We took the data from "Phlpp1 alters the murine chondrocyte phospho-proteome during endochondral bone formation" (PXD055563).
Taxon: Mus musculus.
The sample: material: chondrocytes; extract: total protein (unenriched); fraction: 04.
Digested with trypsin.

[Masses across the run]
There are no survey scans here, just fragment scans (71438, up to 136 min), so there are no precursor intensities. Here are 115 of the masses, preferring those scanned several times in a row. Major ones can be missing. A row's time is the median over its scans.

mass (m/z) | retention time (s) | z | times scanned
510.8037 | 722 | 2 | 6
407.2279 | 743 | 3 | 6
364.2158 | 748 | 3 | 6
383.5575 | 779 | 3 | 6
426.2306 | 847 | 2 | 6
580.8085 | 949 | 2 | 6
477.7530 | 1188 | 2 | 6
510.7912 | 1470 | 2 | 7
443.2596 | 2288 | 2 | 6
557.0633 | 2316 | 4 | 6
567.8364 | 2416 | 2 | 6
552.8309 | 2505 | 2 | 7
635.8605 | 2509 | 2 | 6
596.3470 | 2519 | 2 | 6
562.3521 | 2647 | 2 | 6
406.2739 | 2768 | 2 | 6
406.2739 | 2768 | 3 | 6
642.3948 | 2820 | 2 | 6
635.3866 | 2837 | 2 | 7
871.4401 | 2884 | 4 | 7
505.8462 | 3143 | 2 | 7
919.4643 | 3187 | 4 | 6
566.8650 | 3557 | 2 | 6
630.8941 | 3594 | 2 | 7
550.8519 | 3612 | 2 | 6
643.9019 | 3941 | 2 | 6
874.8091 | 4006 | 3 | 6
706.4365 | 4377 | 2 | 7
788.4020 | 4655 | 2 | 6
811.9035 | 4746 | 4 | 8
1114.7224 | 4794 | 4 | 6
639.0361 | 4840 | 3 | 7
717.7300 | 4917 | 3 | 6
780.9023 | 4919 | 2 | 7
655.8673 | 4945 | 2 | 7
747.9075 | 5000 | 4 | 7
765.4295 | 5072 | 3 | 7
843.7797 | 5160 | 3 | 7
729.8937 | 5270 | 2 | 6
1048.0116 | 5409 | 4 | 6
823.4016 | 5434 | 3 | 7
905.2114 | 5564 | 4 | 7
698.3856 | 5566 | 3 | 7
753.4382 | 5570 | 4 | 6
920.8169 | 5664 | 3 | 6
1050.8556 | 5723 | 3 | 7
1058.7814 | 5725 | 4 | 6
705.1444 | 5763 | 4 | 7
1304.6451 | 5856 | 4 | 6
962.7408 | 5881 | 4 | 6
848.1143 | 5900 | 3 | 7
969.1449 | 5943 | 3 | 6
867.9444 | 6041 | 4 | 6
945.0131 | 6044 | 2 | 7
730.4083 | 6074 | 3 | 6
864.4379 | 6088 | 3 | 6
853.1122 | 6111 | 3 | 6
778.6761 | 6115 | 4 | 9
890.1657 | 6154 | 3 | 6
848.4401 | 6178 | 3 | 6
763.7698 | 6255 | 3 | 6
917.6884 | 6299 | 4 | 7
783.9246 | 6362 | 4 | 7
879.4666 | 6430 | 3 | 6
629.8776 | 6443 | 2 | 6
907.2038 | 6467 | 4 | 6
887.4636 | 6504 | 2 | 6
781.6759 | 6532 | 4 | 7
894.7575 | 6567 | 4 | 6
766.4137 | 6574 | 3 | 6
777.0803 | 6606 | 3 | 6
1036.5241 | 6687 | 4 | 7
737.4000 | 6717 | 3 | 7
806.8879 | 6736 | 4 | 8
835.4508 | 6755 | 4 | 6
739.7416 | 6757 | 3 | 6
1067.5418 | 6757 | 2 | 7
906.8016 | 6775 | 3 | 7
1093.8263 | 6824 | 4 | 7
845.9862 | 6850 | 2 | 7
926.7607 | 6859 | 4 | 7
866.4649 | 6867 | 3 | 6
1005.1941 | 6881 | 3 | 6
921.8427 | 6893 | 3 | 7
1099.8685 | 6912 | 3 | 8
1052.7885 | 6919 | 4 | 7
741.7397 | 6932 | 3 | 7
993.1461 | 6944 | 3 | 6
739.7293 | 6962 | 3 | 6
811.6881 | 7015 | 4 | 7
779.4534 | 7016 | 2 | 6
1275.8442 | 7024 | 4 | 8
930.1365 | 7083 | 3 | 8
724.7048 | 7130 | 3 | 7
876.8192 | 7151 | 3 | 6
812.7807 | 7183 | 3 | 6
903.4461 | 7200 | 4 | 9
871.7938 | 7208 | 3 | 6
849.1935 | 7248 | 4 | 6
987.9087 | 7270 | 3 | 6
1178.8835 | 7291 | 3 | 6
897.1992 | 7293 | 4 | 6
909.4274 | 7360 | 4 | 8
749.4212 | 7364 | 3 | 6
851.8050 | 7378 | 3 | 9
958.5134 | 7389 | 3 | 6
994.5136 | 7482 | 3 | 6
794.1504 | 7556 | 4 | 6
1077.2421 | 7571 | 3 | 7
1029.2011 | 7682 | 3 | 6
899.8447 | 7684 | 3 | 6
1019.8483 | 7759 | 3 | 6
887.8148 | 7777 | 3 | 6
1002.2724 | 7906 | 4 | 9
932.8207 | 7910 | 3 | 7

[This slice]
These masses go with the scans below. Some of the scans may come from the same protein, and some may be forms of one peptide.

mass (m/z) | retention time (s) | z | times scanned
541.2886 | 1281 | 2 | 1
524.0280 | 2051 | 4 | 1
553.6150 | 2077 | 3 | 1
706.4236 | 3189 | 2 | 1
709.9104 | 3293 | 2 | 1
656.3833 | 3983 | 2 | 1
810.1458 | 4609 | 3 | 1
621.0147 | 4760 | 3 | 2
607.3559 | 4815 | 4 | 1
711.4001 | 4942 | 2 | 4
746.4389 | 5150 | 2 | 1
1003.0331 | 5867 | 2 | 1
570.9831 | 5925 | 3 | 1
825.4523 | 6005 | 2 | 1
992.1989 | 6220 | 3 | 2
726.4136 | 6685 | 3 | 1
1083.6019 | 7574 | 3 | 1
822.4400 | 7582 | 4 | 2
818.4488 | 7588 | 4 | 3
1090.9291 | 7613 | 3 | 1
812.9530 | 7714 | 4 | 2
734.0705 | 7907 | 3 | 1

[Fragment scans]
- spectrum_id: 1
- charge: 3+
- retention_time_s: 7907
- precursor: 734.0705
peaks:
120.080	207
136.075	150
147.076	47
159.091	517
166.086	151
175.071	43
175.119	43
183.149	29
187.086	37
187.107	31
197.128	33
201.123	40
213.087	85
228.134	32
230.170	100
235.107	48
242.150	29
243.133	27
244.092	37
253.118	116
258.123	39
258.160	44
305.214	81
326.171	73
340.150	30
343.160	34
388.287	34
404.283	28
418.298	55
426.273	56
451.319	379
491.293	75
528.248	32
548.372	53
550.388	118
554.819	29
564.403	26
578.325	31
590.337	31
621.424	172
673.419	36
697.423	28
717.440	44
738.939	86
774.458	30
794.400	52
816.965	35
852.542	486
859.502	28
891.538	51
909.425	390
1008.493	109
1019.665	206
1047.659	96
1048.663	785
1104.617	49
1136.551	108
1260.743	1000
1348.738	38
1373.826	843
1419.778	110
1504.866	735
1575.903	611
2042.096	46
Fragment matches:
b6 1260.743
b7 1373.826
b4 1048.663
b8 1504.866
b9 1575.903
Imm-W 159.091
b2 852.542
Imm-F 120.080
y1 166.086
y2 253.118
internal DP 213.087
whole tag 305.214
internal PDL 326.171
y2-H2O 235.107
internal SS-CO 147.076
internal SS 175.071
internal AW 258.123
internal PV 197.128
internal PDLMA 528.248
internal VS 187.107
y3 340.150
Ranked matches:
- [TMTpro]-K[TMTpro]DPVPDLMAWVSSF (99%)

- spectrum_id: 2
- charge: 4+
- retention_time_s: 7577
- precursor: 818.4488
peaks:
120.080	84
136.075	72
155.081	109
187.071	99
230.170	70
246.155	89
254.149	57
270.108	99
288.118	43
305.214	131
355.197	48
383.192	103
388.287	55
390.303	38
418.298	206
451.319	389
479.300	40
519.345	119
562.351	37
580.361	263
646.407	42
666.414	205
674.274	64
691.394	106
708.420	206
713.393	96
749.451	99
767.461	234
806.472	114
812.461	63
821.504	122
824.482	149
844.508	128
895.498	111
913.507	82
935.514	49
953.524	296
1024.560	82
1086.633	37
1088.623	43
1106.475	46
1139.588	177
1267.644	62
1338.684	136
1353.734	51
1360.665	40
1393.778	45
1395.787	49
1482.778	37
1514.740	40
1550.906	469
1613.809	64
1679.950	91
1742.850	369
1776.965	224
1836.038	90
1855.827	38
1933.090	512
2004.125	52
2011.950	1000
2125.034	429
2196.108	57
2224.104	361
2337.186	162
Fragment matches:
b17 2011.950
y15 1933.090
b18 2125.034
y1 451.319
b14 1742.850
b19 2224.104
b6 953.524
y2 580.361
b4 767.461
b1 418.298
y3 708.420
b3 666.414
b8 1139.588
b20 2337.186
b5 824.482
b10 1338.684
whole tag 305.214
y4 821.504
b2 519.345
b5-H2O 806.472
internal PG 155.081
y3-NH3 691.394
internal PGDI 383.192
b4-H2O 749.451
internal PGD 270.108
internal GE 187.071
y12 1679.950
y14 1836.038
Imm-F 120.080
b7 1024.560
b9 1267.644
a19 2196.108
internal PGV 254.149
y16 2004.125
b6-H2O 935.514
internal TGE 288.118
a1 390.303
y2-H2O 562.351
Ranked matches:
- [TMTpro]-ITFTGEADQAPGVEPGDIVLLLQEK[TMTpro] + a sodium ion in place of a proton (+21.982 Da) (site open) (90%)

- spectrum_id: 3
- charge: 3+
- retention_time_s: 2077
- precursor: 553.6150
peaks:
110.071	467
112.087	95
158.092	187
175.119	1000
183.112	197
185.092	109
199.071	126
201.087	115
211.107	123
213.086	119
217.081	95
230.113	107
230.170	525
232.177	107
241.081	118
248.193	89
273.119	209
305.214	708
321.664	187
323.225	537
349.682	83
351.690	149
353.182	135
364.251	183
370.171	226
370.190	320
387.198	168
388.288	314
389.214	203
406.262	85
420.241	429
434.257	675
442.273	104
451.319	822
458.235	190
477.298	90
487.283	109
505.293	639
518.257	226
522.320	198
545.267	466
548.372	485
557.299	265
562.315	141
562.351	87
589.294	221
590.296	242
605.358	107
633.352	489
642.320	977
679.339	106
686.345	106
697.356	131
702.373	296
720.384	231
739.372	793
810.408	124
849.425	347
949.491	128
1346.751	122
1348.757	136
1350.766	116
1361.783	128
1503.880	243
Fragment matches:
y1 175.119
y6 642.320
y7 739.372
whole tag 305.214
b1 434.257
b2 505.293
b3 633.352
y5 545.267
b5 849.425
y7 2+ 370.190
b4-H2O 702.373
b4 720.384
y3-NH3 370.171
y2-NH3 273.119
y4 458.235
y1-NH3 158.092
y6 2+ 321.664
y3 387.198
internal APPS 353.182
internal SE-H2O 199.071
y8 810.408
internal PD 213.086
internal EA 201.087
b2-H2O 487.283
internal PS 185.092
a3 605.358
internal SE 217.081
Imm-R-NH3 112.087
a2 477.298
a1 406.262
Ranked matches:
- [TMTpro]-EAQSEAPPSAPDR (99%)

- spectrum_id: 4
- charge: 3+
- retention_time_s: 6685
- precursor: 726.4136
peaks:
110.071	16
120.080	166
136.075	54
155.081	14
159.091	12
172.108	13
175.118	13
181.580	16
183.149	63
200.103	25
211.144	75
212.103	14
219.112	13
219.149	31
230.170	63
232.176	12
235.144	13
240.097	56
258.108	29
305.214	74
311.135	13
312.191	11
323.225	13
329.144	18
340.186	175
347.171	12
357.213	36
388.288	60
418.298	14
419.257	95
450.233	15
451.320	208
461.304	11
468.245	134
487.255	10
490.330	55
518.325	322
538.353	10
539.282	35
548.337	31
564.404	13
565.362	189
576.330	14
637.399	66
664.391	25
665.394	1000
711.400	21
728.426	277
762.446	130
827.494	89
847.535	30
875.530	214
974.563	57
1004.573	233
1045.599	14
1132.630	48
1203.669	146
Fragment matches:
b3 665.394
b2 518.325
y3 728.426
b6 1004.573
b5 875.530
y1 451.320
y2 565.362
internal PLE 340.186
Imm-F 120.080
b8 1203.669
internal PLEQ 468.245
b4 762.446
b1 419.257
y4 827.494
internal PL 211.144
whole tag 305.214
a3 637.399
internal PL-CO 183.149
y5 974.563
internal EQ-H2O 240.097
a2 490.330
Imm-Y 136.075
b7 1132.630
internal PLEQA 539.282
y2-NH3 548.337
a5 847.535
internal EQ 258.108
internal QA 200.103
y3-NH3 711.400
internal EQA 329.144
y6 1045.599
internal QA-CO 172.108
internal EQA-H2O 311.135
internal AF 219.112
internal QAF 347.171
internal FPLE 487.255
Ranked matches:
- [TMTpro]-NVFPLEQAFVYNK[TMTpro] (99%)

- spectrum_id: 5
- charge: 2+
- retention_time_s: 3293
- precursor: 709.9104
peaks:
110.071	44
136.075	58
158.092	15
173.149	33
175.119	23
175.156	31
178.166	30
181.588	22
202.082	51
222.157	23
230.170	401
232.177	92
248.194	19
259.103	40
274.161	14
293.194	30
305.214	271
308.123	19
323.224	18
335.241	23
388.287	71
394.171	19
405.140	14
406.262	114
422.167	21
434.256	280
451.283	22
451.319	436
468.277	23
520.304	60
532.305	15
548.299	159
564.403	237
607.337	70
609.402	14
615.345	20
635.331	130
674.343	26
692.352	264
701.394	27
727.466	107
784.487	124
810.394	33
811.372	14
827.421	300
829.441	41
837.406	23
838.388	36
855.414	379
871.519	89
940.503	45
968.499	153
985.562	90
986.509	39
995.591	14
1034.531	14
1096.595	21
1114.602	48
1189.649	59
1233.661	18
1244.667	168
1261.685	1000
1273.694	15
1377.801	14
Fragment matches:
y1 451.319
b5 855.414
a5 827.421
b1 434.256
whole tag 305.214
b4 692.352
y2 564.403
b2 548.299
b6 968.499
b3 635.331
y4 784.487
a1 406.262
y3 727.466
y6 985.562
y5 871.519
a3 607.337
a2 520.304
Imm-Y 136.075
internal NS 202.082
a6 940.503
internal NSG 259.103
b5-NH3 838.388
precursor-NH3 2+ 701.394
b4-H2O 674.343
b5-H2O 837.406
internal NSGY 422.167
internal SGY 308.123
Ranked matches:
- [TMTpro]-ENSGYLK[TMTpro] (99%)

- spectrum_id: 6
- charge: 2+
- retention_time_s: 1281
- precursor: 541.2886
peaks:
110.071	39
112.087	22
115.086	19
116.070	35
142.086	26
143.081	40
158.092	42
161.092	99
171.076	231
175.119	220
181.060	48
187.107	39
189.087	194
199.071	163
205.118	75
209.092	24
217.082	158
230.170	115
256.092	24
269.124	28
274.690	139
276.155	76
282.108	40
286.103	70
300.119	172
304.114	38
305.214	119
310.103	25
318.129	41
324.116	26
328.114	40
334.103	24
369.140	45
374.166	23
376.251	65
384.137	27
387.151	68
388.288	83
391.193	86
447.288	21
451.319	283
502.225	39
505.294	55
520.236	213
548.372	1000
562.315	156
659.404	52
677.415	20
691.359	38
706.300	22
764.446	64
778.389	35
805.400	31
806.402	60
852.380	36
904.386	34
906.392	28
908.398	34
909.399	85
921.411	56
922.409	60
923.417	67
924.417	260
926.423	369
Fragment matches:
y2 548.372
y1 451.319
b2-H2O 171.076
b2 189.087
b3-H2O 300.119
whole tag 305.214
a2 161.092
internal SES-H2O 286.103
b4-H2O 387.151
y4 764.446
y3-H2O 659.404
b3 318.129
internal SES 304.114
y3 677.415
Ranked matches:
- TSESEPK[TMTpro] (98%)

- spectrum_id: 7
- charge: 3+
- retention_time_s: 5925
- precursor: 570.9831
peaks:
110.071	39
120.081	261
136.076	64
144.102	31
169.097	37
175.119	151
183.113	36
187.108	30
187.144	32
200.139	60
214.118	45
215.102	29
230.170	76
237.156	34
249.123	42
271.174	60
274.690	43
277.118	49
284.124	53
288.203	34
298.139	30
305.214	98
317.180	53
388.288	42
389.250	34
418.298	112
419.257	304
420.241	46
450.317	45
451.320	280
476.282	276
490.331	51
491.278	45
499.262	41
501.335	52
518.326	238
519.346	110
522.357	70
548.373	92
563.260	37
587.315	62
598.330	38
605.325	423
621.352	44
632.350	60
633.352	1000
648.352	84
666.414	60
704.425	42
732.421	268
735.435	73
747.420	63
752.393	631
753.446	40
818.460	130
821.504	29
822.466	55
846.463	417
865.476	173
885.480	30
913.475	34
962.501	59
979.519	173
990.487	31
Fragment matches:
b3 633.352
y6 752.393
y5 605.325
b5 846.463
b1 419.257
y4 476.282
b4 732.421
Imm-F 120.081
b2 518.326
y8 979.519
y7 865.476
y1 175.119
whole tag 305.214
y5-H2O 587.315
y2-NH3 271.174
y8-NH3 962.501
a2 490.331
internal FE 277.118
internal VN 214.118
internal FE-CO 249.123
a4 704.425
y3 389.250
y2 288.203
internal VD-CO 187.108
internal VD 215.102
Ranked matches:
- [TMTpro]-NVDVNLFESTIR (99%)

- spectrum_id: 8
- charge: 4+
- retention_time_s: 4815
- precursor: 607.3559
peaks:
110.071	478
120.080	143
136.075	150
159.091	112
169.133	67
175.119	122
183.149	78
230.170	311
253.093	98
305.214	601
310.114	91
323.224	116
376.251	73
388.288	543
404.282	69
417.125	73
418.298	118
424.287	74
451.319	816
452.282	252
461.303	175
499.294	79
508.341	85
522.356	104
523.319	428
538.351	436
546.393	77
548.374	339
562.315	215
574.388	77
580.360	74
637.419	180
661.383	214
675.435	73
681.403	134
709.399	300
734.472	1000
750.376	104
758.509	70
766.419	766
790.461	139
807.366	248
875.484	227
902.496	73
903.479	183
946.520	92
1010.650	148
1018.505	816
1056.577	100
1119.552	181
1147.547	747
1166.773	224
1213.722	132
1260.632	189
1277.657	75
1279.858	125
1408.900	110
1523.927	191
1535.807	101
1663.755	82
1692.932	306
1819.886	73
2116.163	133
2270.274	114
Fragment matches:
y4 734.472
y1 451.319
b6 1018.505
b4 766.419
b7 1147.547
whole tag 305.214
Imm-H 110.071
y2 538.351
b2 523.319
b9 1692.932
b3 709.399
b1 452.282
a5 875.484
y5 1166.773
y8 1523.927
b8 1260.632
b5 903.479
a7 1119.552
y3 637.419
Imm-F 120.080
internal DELK[TMTpro] 790.461
a3 681.403
y6 1279.858
Imm-W 159.091
y7 1408.900
internal HD 253.093
internal GHD 310.114
internal LK[TMTpro] 546.393
a1 424.287
internal ELK[TMTpro] 675.435
Ranked matches:
- [TMTpro]-FAWGHDELK[TMTpro]PVSK[TMTpro] (99%)

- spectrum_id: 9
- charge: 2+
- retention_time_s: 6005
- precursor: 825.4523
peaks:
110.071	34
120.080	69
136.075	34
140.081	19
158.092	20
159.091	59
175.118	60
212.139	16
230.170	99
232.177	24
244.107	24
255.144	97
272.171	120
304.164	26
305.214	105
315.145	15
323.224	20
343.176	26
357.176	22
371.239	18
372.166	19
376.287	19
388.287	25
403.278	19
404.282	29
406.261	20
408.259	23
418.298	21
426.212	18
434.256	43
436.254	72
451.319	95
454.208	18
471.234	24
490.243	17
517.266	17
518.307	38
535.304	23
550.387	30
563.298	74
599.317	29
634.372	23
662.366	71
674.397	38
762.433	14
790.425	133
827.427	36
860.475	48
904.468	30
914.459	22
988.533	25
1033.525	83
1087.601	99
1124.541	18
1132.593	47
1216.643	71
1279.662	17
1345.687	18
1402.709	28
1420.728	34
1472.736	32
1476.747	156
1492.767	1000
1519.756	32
Fragment matches:
b4 790.425
y2 272.171
whole tag 305.214
y9 1087.601
y2-NH3 255.144
b6 1033.525
b2 563.298
y10 1216.643
b3 662.366
Imm-F 120.080
y1 175.118
Imm-W 159.091
y7 860.475
b7 1132.593
b1 434.256
y4 518.307
y6 674.397
internal WGV 343.176
internal GVF 304.164
y8 988.533
internal VQWG 471.234
a3 634.372
a2 535.304
internal EVQ 357.176
a1 406.261
y1-NH3 158.092
internal QWG 372.166
y3 371.239
internal WGVF 490.243
b8 1279.662
a4 762.433
Ranked matches:
- [TMTpro]-EEVQWGVFVPR (99%)

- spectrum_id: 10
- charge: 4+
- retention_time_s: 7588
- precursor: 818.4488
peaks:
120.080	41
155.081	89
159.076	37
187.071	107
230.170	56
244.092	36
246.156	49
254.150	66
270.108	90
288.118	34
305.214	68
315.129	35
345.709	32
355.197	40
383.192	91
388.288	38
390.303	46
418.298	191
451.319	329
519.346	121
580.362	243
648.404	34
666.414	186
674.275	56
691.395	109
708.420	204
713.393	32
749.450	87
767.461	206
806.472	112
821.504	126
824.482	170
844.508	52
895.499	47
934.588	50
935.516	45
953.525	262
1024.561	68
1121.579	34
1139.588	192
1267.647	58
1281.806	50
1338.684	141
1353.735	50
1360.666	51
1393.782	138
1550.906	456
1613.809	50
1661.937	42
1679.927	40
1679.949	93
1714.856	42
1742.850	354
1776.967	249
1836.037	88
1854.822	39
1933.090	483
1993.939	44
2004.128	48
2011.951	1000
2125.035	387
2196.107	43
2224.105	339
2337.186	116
Same precursor as scan 2 and at about the same time. The peaks in common include that scan's y1, y2, y3, y4, y12, y14, y15 and y16.
Fragment matches:
b17 2011.951
y15 1933.090
b18 2125.035
b14 1742.850
b19 2224.105
y1 451.319
b6 953.525
y2 580.362
b4 767.461
y3 708.420
b8 1139.588
b1 418.298
b3 666.414
b5 824.482
b10 1338.684
y4 821.504
b2 519.346
b20 2337.186
b5-H2O 806.472
y3-NH3 691.395
internal GE 187.071
y12 1679.949
internal PGDI 383.192
internal PGD 270.108
internal PG 155.081
y14 1836.037
b4-H2O 749.450
whole tag 305.214
b7 1024.561
internal PGV 254.150
b9 1267.647
y5 934.588
y16 2004.128
a1 390.303
b6-H2O 935.516
b17-H2O 1993.939
a19 2196.107
a14 1714.856
y12-H2O 1661.937
Imm-F 120.080
internal TG 159.076
internal DQ 244.092
internal ADQ 315.129
b3-H2O 648.404
internal TGE 288.118
b8-H2O 1121.579
y3-H2O 2+ 345.709
Ranked matches:
- [TMTpro]-ITFTGEADQAPGVEPGDIVLLLQEK[TMTpro] and a sodium ion in place of a proton (+21.982 Da), position not fixed by the fragments (90%)

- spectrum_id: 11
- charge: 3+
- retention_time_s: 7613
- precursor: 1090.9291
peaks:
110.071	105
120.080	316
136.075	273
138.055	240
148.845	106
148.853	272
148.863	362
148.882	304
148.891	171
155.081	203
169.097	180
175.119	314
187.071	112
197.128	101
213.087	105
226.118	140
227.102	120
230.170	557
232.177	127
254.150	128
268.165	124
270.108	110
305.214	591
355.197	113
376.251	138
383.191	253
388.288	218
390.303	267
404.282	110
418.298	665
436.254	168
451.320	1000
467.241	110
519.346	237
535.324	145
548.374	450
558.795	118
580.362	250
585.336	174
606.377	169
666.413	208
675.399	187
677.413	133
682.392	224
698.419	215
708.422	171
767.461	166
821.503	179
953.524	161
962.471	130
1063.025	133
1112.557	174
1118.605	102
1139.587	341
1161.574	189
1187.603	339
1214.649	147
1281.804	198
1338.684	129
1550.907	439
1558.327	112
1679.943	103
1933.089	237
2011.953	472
Same neutral mass as scan 2, at another charge. A modification may sit on another residue here, which would move the fragments between the two sites. The peaks in common include scan 2's b10, b17, y1, y2, y3, y4, y12 and y15.
Fragment matches:
y1 451.320
b1 418.298
whole tag 305.214
b17 2011.953
y11 1550.907
b8 1139.587
Imm-F 120.080
a1 390.303
internal PGVE 383.191
y2 580.362
y15 1933.089
b2 519.346
b3 666.413
y4 821.503
y3 708.422
b4 767.461
b6 953.524
internal APG 226.118
b10 1338.684
internal PGV 254.150
y12 1679.943
Ranked matches:
- [TMTpro]-ITFTGEADQAPGVEPGDIVLLLQEK[TMTpro] + a sodium ion in place of a proton (+21.982 Da) (site open) (90%)

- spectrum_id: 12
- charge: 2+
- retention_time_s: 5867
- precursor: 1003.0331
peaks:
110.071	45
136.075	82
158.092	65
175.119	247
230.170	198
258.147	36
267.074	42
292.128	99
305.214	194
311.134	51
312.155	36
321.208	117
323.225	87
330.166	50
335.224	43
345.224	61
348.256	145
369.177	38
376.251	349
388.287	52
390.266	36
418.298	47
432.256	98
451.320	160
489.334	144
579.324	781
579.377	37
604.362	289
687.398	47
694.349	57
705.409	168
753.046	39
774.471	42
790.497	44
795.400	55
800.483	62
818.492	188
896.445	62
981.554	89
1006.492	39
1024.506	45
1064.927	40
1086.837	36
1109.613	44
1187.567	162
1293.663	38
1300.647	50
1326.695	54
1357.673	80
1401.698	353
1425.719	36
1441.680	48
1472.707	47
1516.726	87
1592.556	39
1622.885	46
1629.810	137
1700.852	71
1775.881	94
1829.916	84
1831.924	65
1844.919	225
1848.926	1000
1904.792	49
Fragment matches:
y5 579.324
y12 1401.698
b1 376.251
b3 604.362
y1 175.119
whole tag 305.214
b5 818.492
b4 705.409
y10 1187.567
a1 348.256
b2 489.334
y14 1629.810
internal YQ 292.128
y4 432.256
b6 981.554
y13 1516.726
Imm-Y 136.075
y1-NH3 158.092
b5-H2O 800.483
y8 896.445
y3 345.224
y6 694.349
y7 795.400
y11 1300.647
internal IDT 330.166
b4-H2O 687.398
y9 1024.506
a5 790.497
b7 1109.613
y9-H2O 1006.492
internal SGI 258.147
internal IDT-H2O 312.155
Ranked matches:
- [TMTpro]-AIDTIYQTTDFSGIR (99%)

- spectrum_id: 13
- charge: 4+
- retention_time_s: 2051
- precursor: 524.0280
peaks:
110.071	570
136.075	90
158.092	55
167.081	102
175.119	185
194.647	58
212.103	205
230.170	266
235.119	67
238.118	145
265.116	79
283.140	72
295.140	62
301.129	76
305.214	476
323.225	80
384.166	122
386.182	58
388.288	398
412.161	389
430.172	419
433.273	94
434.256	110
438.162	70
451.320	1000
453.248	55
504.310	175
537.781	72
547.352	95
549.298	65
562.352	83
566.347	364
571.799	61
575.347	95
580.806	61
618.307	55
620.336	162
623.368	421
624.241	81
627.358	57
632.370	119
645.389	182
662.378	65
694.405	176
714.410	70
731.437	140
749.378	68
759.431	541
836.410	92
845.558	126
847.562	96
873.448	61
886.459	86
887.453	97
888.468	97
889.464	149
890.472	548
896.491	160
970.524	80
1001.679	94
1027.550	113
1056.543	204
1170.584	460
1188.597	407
Fragment matches:
y1 451.320
Imm-H 110.071
internal PDK[TMTpro]N 759.431
whole tag 305.214
b7-H2O 1170.584
y3 623.368
b3 430.172
b7 1188.597
b3-H2O 412.161
y2 566.347
internal NP 212.103
b6-H2O 1056.543
internal PDK[TMTpro] 645.389
y4 694.405
y6-NH3 888.468
internal K[TMTpro]N 547.352
Imm-Y 136.075
b5-H2O 624.241
internal PDK[TMTpro]NPN 970.524
a2 265.116
internal YH 301.129
internal PNA 283.140
b6 2+ 537.781
internal HP 235.119
internal DK[TMTpro]N 662.378
Ranked matches:
- EYHPDK[TMTpro]NPNAGDK[TMTpro] (99%)

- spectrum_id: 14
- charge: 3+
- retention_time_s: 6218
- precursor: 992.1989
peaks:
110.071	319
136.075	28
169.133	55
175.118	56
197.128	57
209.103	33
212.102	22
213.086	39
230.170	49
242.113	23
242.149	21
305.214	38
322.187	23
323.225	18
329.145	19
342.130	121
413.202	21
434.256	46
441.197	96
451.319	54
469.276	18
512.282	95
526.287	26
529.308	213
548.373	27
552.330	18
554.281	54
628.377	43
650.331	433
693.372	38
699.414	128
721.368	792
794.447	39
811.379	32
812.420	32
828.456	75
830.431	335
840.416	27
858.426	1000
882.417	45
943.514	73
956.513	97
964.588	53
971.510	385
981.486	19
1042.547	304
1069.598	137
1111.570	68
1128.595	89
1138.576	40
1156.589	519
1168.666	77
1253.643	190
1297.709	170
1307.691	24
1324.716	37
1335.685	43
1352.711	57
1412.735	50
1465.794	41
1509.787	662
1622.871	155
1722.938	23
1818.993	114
Fragment matches:
b5 858.426
b4 721.368
y14 1509.787
b8 1156.589
b3 650.331
b6 971.510
b13-H2O 2+ 830.431
Imm-H 110.071
b7 1042.547
y5 529.308
b9 1253.643
y12 1297.709
y15 1622.871
y10 1069.598
y7 699.414
internal PDE 342.130
y17 1818.993
y9 956.513
internal PDEV 441.197
y5-NH3 512.282
a8 1128.595
y11 1168.666
y8 828.456
a6 943.514
internal PV 197.128
b10 1352.711
y1 175.118
internal PV-CO 169.133
internal PDEVL 554.281
y13 1412.735
b1 434.256
b10-NH3 1335.685
y6 628.377
b11 1465.794
internal PD 213.086
whole tag 305.214
a4 693.372
a10 1324.716
internal AH 209.103
b5-H2O 840.416
internal AHL 322.187
internal PGS 242.113
internal NP 212.102
internal LQ 242.149
internal QEA 329.145
Ranked matches:
- [TMTpro]-ETDAHLANPVLPDEVLQEAVPGSIR (99%)

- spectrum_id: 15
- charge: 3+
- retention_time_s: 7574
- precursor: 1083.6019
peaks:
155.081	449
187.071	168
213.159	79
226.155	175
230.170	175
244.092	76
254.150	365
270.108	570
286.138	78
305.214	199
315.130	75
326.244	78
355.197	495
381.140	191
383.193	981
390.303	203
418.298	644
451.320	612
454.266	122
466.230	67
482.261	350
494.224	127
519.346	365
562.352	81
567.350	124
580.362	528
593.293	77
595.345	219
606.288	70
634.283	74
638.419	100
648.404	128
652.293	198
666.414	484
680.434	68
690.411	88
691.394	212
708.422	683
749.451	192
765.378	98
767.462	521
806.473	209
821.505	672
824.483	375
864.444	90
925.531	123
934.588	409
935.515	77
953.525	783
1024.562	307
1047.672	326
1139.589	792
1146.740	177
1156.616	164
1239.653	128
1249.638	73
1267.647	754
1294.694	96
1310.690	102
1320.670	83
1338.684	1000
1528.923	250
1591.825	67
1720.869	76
Relative to scan 11, this peptide measures about 21.98 Da lighter. Shared peaks include scan 11's b4, b6, b8, b10, y1, y2, y3 and y4. Shifted by that mass: scan 11's y11 to 1528.923.
Fragment matches:
b10 1338.684
internal PGVE 383.193
b8 1139.589
b6 953.525
b9 1267.647
y3 708.422
y4 821.505
b1 418.298
y1 451.320
internal PGD 270.108
y2 580.362
b4 767.462
b3 666.414
internal PG 155.081
y5 934.588
b5 824.483
b2 519.346
internal PGV 254.150
internal PGDIV 482.261
y6 1047.672
b7 1024.562
y11 1528.923
internal PGDIVL 595.345
y3-NH3 691.394
b5-H2O 806.473
a1 390.303
whole tag 305.214
b4-H2O 749.451
y7 1146.740
internal GE 187.071
a9 1239.653
b3-H2O 648.404
a6 925.531
a10 1310.690
a3 638.419
y3-H2O 690.411
b10-H2O 1320.670
y2-H2O 562.352
internal IV 213.159
internal IVL 326.244
internal GVE 286.138
b6-H2O 935.515
b14 1720.869
internal DQ 244.092
internal ADQ 315.130
b9-H2O 1249.638
b13 1591.825
Ranked matches:
- [TMTpro]-ITFTGEADQAPGVEPGDIVLLLQEK[TMTpro] (99%)

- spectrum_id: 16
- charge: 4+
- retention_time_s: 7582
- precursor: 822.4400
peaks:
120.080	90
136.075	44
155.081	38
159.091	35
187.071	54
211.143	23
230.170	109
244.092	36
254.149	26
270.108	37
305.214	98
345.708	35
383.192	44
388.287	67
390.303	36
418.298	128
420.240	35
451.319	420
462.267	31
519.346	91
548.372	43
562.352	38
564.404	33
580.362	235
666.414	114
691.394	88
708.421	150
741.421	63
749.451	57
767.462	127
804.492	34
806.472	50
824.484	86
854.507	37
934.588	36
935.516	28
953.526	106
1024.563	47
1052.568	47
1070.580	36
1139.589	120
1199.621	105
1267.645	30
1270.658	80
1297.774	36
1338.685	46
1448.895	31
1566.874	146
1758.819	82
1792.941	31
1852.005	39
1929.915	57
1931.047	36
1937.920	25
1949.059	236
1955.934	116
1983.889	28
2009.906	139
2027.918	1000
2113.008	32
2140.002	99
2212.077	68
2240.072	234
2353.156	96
Relative to scan 15, this peptide measures about 37.95 Da heavier. Recurring here: scan 15's b7, b8, b9, b10, y1, y2, y3 and y5. Moved by the same mass: that scan's b14 to 1758.819.
Fragment matches:
b17 2027.918
y1 451.319
y15 1949.059
y2 580.362
b19 2240.072
y3 708.421
b17-H2O 2009.906
b1 418.298
b4 767.462
b8 1139.589
b3 666.414
b6 953.526
whole tag 305.214
b20 2353.156
b2 519.346
Imm-F 120.080
y3-NH3 691.394
b5 824.484
b14 1758.819
a19 2212.077
b4-H2O 749.451
internal GE 187.071
b5-H2O 806.472
b7 1024.563
b10 1338.685
internal PGDI 383.192
y14 1852.005
internal PG 155.081
y2-H2O 562.352
internal PGD 270.108
y15-H2O 1931.047
internal DQ 244.092
a1 390.303
y5 934.588
y3-H2O 2+ 345.708
b9 1267.645
b6-H2O 935.516
internal PGV 254.149
Ranked matches:
- [TMTpro]-ITFTGEADQAPGVEPGDIVLLLQEK[TMTpro] plus a calcium ion in place of two protons (+37.947 Da), site not determined (90%)

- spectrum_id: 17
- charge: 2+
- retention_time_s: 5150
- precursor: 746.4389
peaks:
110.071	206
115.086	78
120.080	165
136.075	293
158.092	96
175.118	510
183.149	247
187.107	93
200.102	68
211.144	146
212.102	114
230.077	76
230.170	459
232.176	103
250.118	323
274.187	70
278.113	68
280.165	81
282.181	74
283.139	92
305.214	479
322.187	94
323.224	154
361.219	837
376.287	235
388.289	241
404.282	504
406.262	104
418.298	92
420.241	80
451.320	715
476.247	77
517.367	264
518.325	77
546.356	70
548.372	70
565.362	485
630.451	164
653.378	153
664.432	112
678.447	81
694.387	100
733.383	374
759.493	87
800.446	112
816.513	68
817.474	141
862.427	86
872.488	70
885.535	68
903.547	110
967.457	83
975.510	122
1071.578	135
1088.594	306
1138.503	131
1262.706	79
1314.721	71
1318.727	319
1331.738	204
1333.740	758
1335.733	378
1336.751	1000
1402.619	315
Fragment matches:
y3 361.219
y1 175.118
b1 404.282
whole tag 305.214
y7 733.383
y10 1088.594
b2 517.367
a1 376.287
b3 630.451
y9 975.510
b6 903.547
y1-NH3 158.092
b4 759.493
y8 862.427
y4 476.247
y2 274.187
b6-H2O 885.535
b5 816.513
Ranked matches:
- [TMTpro]-VLIEGSIN[Deamidated]SVR (99%)

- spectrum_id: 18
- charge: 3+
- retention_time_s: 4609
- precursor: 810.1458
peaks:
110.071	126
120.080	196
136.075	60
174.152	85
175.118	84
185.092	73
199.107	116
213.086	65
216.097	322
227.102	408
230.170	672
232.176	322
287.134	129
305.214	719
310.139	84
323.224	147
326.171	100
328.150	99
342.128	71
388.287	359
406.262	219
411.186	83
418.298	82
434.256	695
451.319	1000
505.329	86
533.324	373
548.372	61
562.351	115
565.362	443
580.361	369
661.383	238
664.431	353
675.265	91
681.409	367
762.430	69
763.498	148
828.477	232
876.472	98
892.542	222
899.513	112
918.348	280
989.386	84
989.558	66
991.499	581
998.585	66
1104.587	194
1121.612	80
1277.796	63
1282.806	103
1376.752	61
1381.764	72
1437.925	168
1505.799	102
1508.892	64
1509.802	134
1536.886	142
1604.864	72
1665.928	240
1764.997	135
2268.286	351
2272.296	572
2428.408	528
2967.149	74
Fragment matches:
y1 451.319
whole tag 305.214
b1 434.256
b6 991.499
precursor 2428.408
y2 565.362
b2 533.324
y3 664.431
b9 1665.928
b3 661.383
y5 892.542
a1 406.262
b7 1104.587
y7 1437.925
y4 763.498
b8 1536.886
b10 1764.997
b5 876.472
a2 505.329
b4 762.430
b12 2+ 989.558
a8 1508.892
Ranked matches:
- [TMTpro]-EVQTNDLK[TMTpro]EVVNK[TMTpro] (99%)

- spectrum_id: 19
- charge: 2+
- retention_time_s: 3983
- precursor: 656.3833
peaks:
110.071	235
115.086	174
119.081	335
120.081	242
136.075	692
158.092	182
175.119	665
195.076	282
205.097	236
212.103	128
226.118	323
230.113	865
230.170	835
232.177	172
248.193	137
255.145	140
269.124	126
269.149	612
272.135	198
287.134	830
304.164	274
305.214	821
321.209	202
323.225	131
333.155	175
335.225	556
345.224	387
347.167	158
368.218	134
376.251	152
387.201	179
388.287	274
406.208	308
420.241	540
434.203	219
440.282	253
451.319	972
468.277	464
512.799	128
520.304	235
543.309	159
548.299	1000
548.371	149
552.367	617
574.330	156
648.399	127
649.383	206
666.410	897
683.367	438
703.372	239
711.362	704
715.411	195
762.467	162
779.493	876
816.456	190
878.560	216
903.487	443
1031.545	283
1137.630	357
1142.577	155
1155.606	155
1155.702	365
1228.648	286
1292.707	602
Fragment matches:
y1 451.319
y3 666.410
y4 779.493
b2 230.113
b3 287.134
whole tag 305.214
y2 552.367
a4 406.208
internal GFV 304.164
Imm-F 120.081
b4 434.203
y5 878.560
y3-NH3 649.383
internal QGF 333.155
y4-NH3 762.467
b2-H2O 212.103
y3-H2O 648.399
b3-H2O 269.124
Ranked matches:
- TQGFVLNTK[TMTpro] (99%)

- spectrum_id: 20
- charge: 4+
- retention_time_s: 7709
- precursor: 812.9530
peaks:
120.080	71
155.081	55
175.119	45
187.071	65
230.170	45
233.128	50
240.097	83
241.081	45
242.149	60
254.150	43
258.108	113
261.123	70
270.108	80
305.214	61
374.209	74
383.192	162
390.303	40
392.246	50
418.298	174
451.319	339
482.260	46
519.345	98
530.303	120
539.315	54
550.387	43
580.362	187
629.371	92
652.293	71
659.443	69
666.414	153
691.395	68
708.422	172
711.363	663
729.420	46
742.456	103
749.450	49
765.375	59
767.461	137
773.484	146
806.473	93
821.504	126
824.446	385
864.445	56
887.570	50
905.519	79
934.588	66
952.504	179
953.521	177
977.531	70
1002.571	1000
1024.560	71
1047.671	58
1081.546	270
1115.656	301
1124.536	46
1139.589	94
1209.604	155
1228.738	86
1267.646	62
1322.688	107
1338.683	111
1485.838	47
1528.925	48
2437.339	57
The same neutral mass as scan 15, in a different charge state, but 2 min later. Recurring here: scan 15's b10, y1, y2, y3, y4, y5, y6 and y11.
Fragment matches:
y1 451.319
y2 580.362
b6 953.521
b1 418.298
y3 708.422
internal PGVE 383.192
b3 666.414
b4 767.461
y4 821.504
internal GEA 258.108
b10 1338.683
b2 519.345
b8 1139.589
b5-H2O 806.473
internal GEA-H2O 240.097
internal PGD 270.108
Imm-F 120.080
b7 1024.560
y3-NH3 691.395
y5 934.588
b9 1267.646
whole tag 305.214
y6 1047.671
b4-H2O 749.450
y11 1528.925
internal PGDIV 482.260
internal PGV 254.150
a1 390.303
Ranked matches:
- [TMTpro]-ITFTGEADQAPGVEPGDIVLLLQEK[TMTpro] (99%)

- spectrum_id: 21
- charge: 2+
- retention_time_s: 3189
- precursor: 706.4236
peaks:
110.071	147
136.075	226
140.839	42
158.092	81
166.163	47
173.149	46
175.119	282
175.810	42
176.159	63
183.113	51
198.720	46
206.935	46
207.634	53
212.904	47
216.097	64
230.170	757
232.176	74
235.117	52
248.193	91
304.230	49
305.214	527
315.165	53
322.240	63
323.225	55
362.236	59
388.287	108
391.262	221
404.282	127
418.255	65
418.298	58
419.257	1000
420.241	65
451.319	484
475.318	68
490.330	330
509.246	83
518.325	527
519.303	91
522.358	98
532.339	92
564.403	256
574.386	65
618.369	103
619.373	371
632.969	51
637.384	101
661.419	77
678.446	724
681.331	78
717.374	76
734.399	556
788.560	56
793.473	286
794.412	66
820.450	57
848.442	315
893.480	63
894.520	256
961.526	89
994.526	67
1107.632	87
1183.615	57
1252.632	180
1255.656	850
Fragment matches:
b1 419.257
y3 678.446
b4 734.399
whole tag 305.214
b2 518.325
y1 451.319
b3 619.373
a2 490.330
b5 848.442
y4 793.473
y5 894.520
y2 564.403
a1 391.262
b6 961.526
y3-NH3 661.419
b4-NH3 717.374
a5 820.450
Ranked matches:
- [TMTpro]-NVTN[Deamidated]NLK[TMTpro] (99%)

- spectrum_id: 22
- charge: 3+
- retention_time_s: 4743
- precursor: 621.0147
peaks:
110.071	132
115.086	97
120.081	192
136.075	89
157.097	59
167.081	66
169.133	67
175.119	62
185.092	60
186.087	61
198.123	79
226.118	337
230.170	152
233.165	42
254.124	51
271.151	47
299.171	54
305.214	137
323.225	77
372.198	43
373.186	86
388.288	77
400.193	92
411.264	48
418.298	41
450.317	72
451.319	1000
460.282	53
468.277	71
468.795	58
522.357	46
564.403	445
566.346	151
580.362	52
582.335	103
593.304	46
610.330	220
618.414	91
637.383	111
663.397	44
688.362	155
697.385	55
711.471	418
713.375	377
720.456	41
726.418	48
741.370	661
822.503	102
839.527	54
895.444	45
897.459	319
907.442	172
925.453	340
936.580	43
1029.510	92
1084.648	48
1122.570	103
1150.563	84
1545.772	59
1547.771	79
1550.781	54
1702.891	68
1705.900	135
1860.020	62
Fragment matches:
y1 451.319
b6 741.370
y2 564.403
y3 711.471
a6 713.375
b8 925.453
internal PQ 226.118
a8 897.459
b5 610.330
Imm-F 120.081
b8-H2O 907.442
whole tag 305.214
a5 582.335
a10 1122.570
y4-NH3 822.503
b3 400.193
internal PQF 373.186
b10 1150.563
internal PQ-CO 198.123
internal PS-H2O 167.081
internal PS 185.092
internal PS-CO 157.097
y5 2+ 468.795
y4 839.527
y5-NH3 2+ 460.282
b2-NH3 254.124
b2 271.151
b5-NH3 593.304
a3 372.198
y5 936.580
Ranked matches:
- NREPLMPSPQFIK[TMTpro] (99%)

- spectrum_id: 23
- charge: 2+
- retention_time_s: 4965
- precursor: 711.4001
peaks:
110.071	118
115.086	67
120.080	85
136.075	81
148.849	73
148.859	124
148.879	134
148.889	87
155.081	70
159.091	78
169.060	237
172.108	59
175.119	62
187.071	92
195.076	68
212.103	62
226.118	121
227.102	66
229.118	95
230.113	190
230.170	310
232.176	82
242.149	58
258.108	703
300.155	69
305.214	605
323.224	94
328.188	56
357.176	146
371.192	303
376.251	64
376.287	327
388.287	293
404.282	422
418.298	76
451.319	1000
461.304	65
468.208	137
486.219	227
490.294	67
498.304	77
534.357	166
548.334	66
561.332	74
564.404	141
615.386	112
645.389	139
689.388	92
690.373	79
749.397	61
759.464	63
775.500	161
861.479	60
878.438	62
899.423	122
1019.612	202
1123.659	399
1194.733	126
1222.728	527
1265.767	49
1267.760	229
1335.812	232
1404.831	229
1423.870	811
Fragment matches: none made
Ranked matches: not identified

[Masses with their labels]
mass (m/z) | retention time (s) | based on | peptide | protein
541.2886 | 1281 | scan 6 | TSESEPK[TMTpro] | Tp53bp1
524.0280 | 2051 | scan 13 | EYHPDK[TMTpro]NPNAGDK[TMTpro] | Dnaja2
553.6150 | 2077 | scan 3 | [TMTpro]-EAQSEAPPSAPDR | Tp53bp1
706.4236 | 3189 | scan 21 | [TMTpro]-NVTN[Deamidated]NLK[TMTpro] | Tpm3 (or a close relative)
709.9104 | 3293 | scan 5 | [TMTpro]-ENSGYLK[TMTpro] | Tomm70
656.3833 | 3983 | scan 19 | TQGFVLNTK[TMTpro] | Wdr75
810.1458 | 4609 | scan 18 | [TMTpro]-EVQTNDLK[TMTpro]EVVNK[TMTpro] | Rps3a
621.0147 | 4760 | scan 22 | NREPLMPSPQFIK[TMTpro] | Tomm70
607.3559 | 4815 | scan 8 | [TMTpro]-FAWGHDELK[TMTpro]PVSK[TMTpro] | Man1b1
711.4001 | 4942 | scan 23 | not assigned | -
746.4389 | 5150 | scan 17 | [TMTpro]-VLIEGSIN[Deamidated]SVR | Arpc4
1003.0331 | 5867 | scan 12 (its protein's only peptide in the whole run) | [TMTpro]-AIDTIYQTTDFSGIR | Adam10 (rests on one peptide)
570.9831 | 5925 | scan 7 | [TMTpro]-NVDVNLFESTIR | Man1b1
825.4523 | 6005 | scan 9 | [TMTpro]-EEVQWGVFVPR | Wdr75
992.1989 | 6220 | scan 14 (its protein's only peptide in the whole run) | [TMTpro]-ETDAHLANPVLPDEVLQEAVPGSIR | Ercc2 (rests on one peptide)
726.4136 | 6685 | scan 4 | [TMTpro]-NVFPLEQAFVYNK[TMTpro] | Naglu
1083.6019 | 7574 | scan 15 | [TMTpro]-ITFTGEADQAPGVEPGDIVLLLQEK[TMTpro] | Dnaja2
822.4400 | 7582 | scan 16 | [TMTpro]-ITFTGEADQAPGVEPGDIVLLLQEK[TMTpro], carrying a calcium ion in place of two protons (+37.947 Da) at an undetermined site | Dnaja2
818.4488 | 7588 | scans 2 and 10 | [TMTpro]-ITFTGEADQAPGVEPGDIVLLLQEK[TMTpro] with a sodium ion in place of a proton (+21.982 Da); the site is not settled | Dnaja2
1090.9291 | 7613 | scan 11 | [TMTpro]-ITFTGEADQAPGVEPGDIVLLLQEK[TMTpro] plus a sodium ion in place of a proton (+21.982 Da), site not determined | Dnaja2
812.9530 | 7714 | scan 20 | [TMTpro]-ITFTGEADQAPGVEPGDIVLLLQEK[TMTpro] | Dnaja2
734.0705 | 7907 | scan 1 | [TMTpro]-K[TMTpro]DPVPDLMAWVSSF | Naglu

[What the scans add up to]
- Scans 1 and 4: 2 peptides of Alpha-N-acetylglucosaminidase (Naglu, O88325). These scans cover residues 463-476 and 698-710 of its 739 residues.
- Scans 2, 10, 11, 13, 15, 16 and 20: 2 peptides of DnaJ homolog subfamily A member 2 (Dnaja2, Q9QYJ0). These scans cover residues 34-46 and 231-255 of its 412 residues.
- Scans 3 and 6: 2 peptides of TP53-binding protein 1 (Tp53bp1, P70399). These scans cover residues 492-498 and 1037-1049 of its 1969 residues.
- Scans 5 and 22: 2 peptides of Mitochondrial import receptor subunit TOM70 (Tomm70, Q9CZW5). These scans cover residues 249-261 and 297-303 of its 611 residues.
- Scans 7 and 8: 2 peptides of Endoplasmic reticulum mannosyl-oligosaccharide 1,2-alpha-mannosidase (Man1b1, A2AJ15). These scans cover residues 226-238 and 282-293 of its 658 residues.
- Scans 9 and 19: 2 peptides of WD repeat-containing protein 75 (Wdr75, Q3U821). These scans cover residues 427-435 and 626-636 of its 830 residues.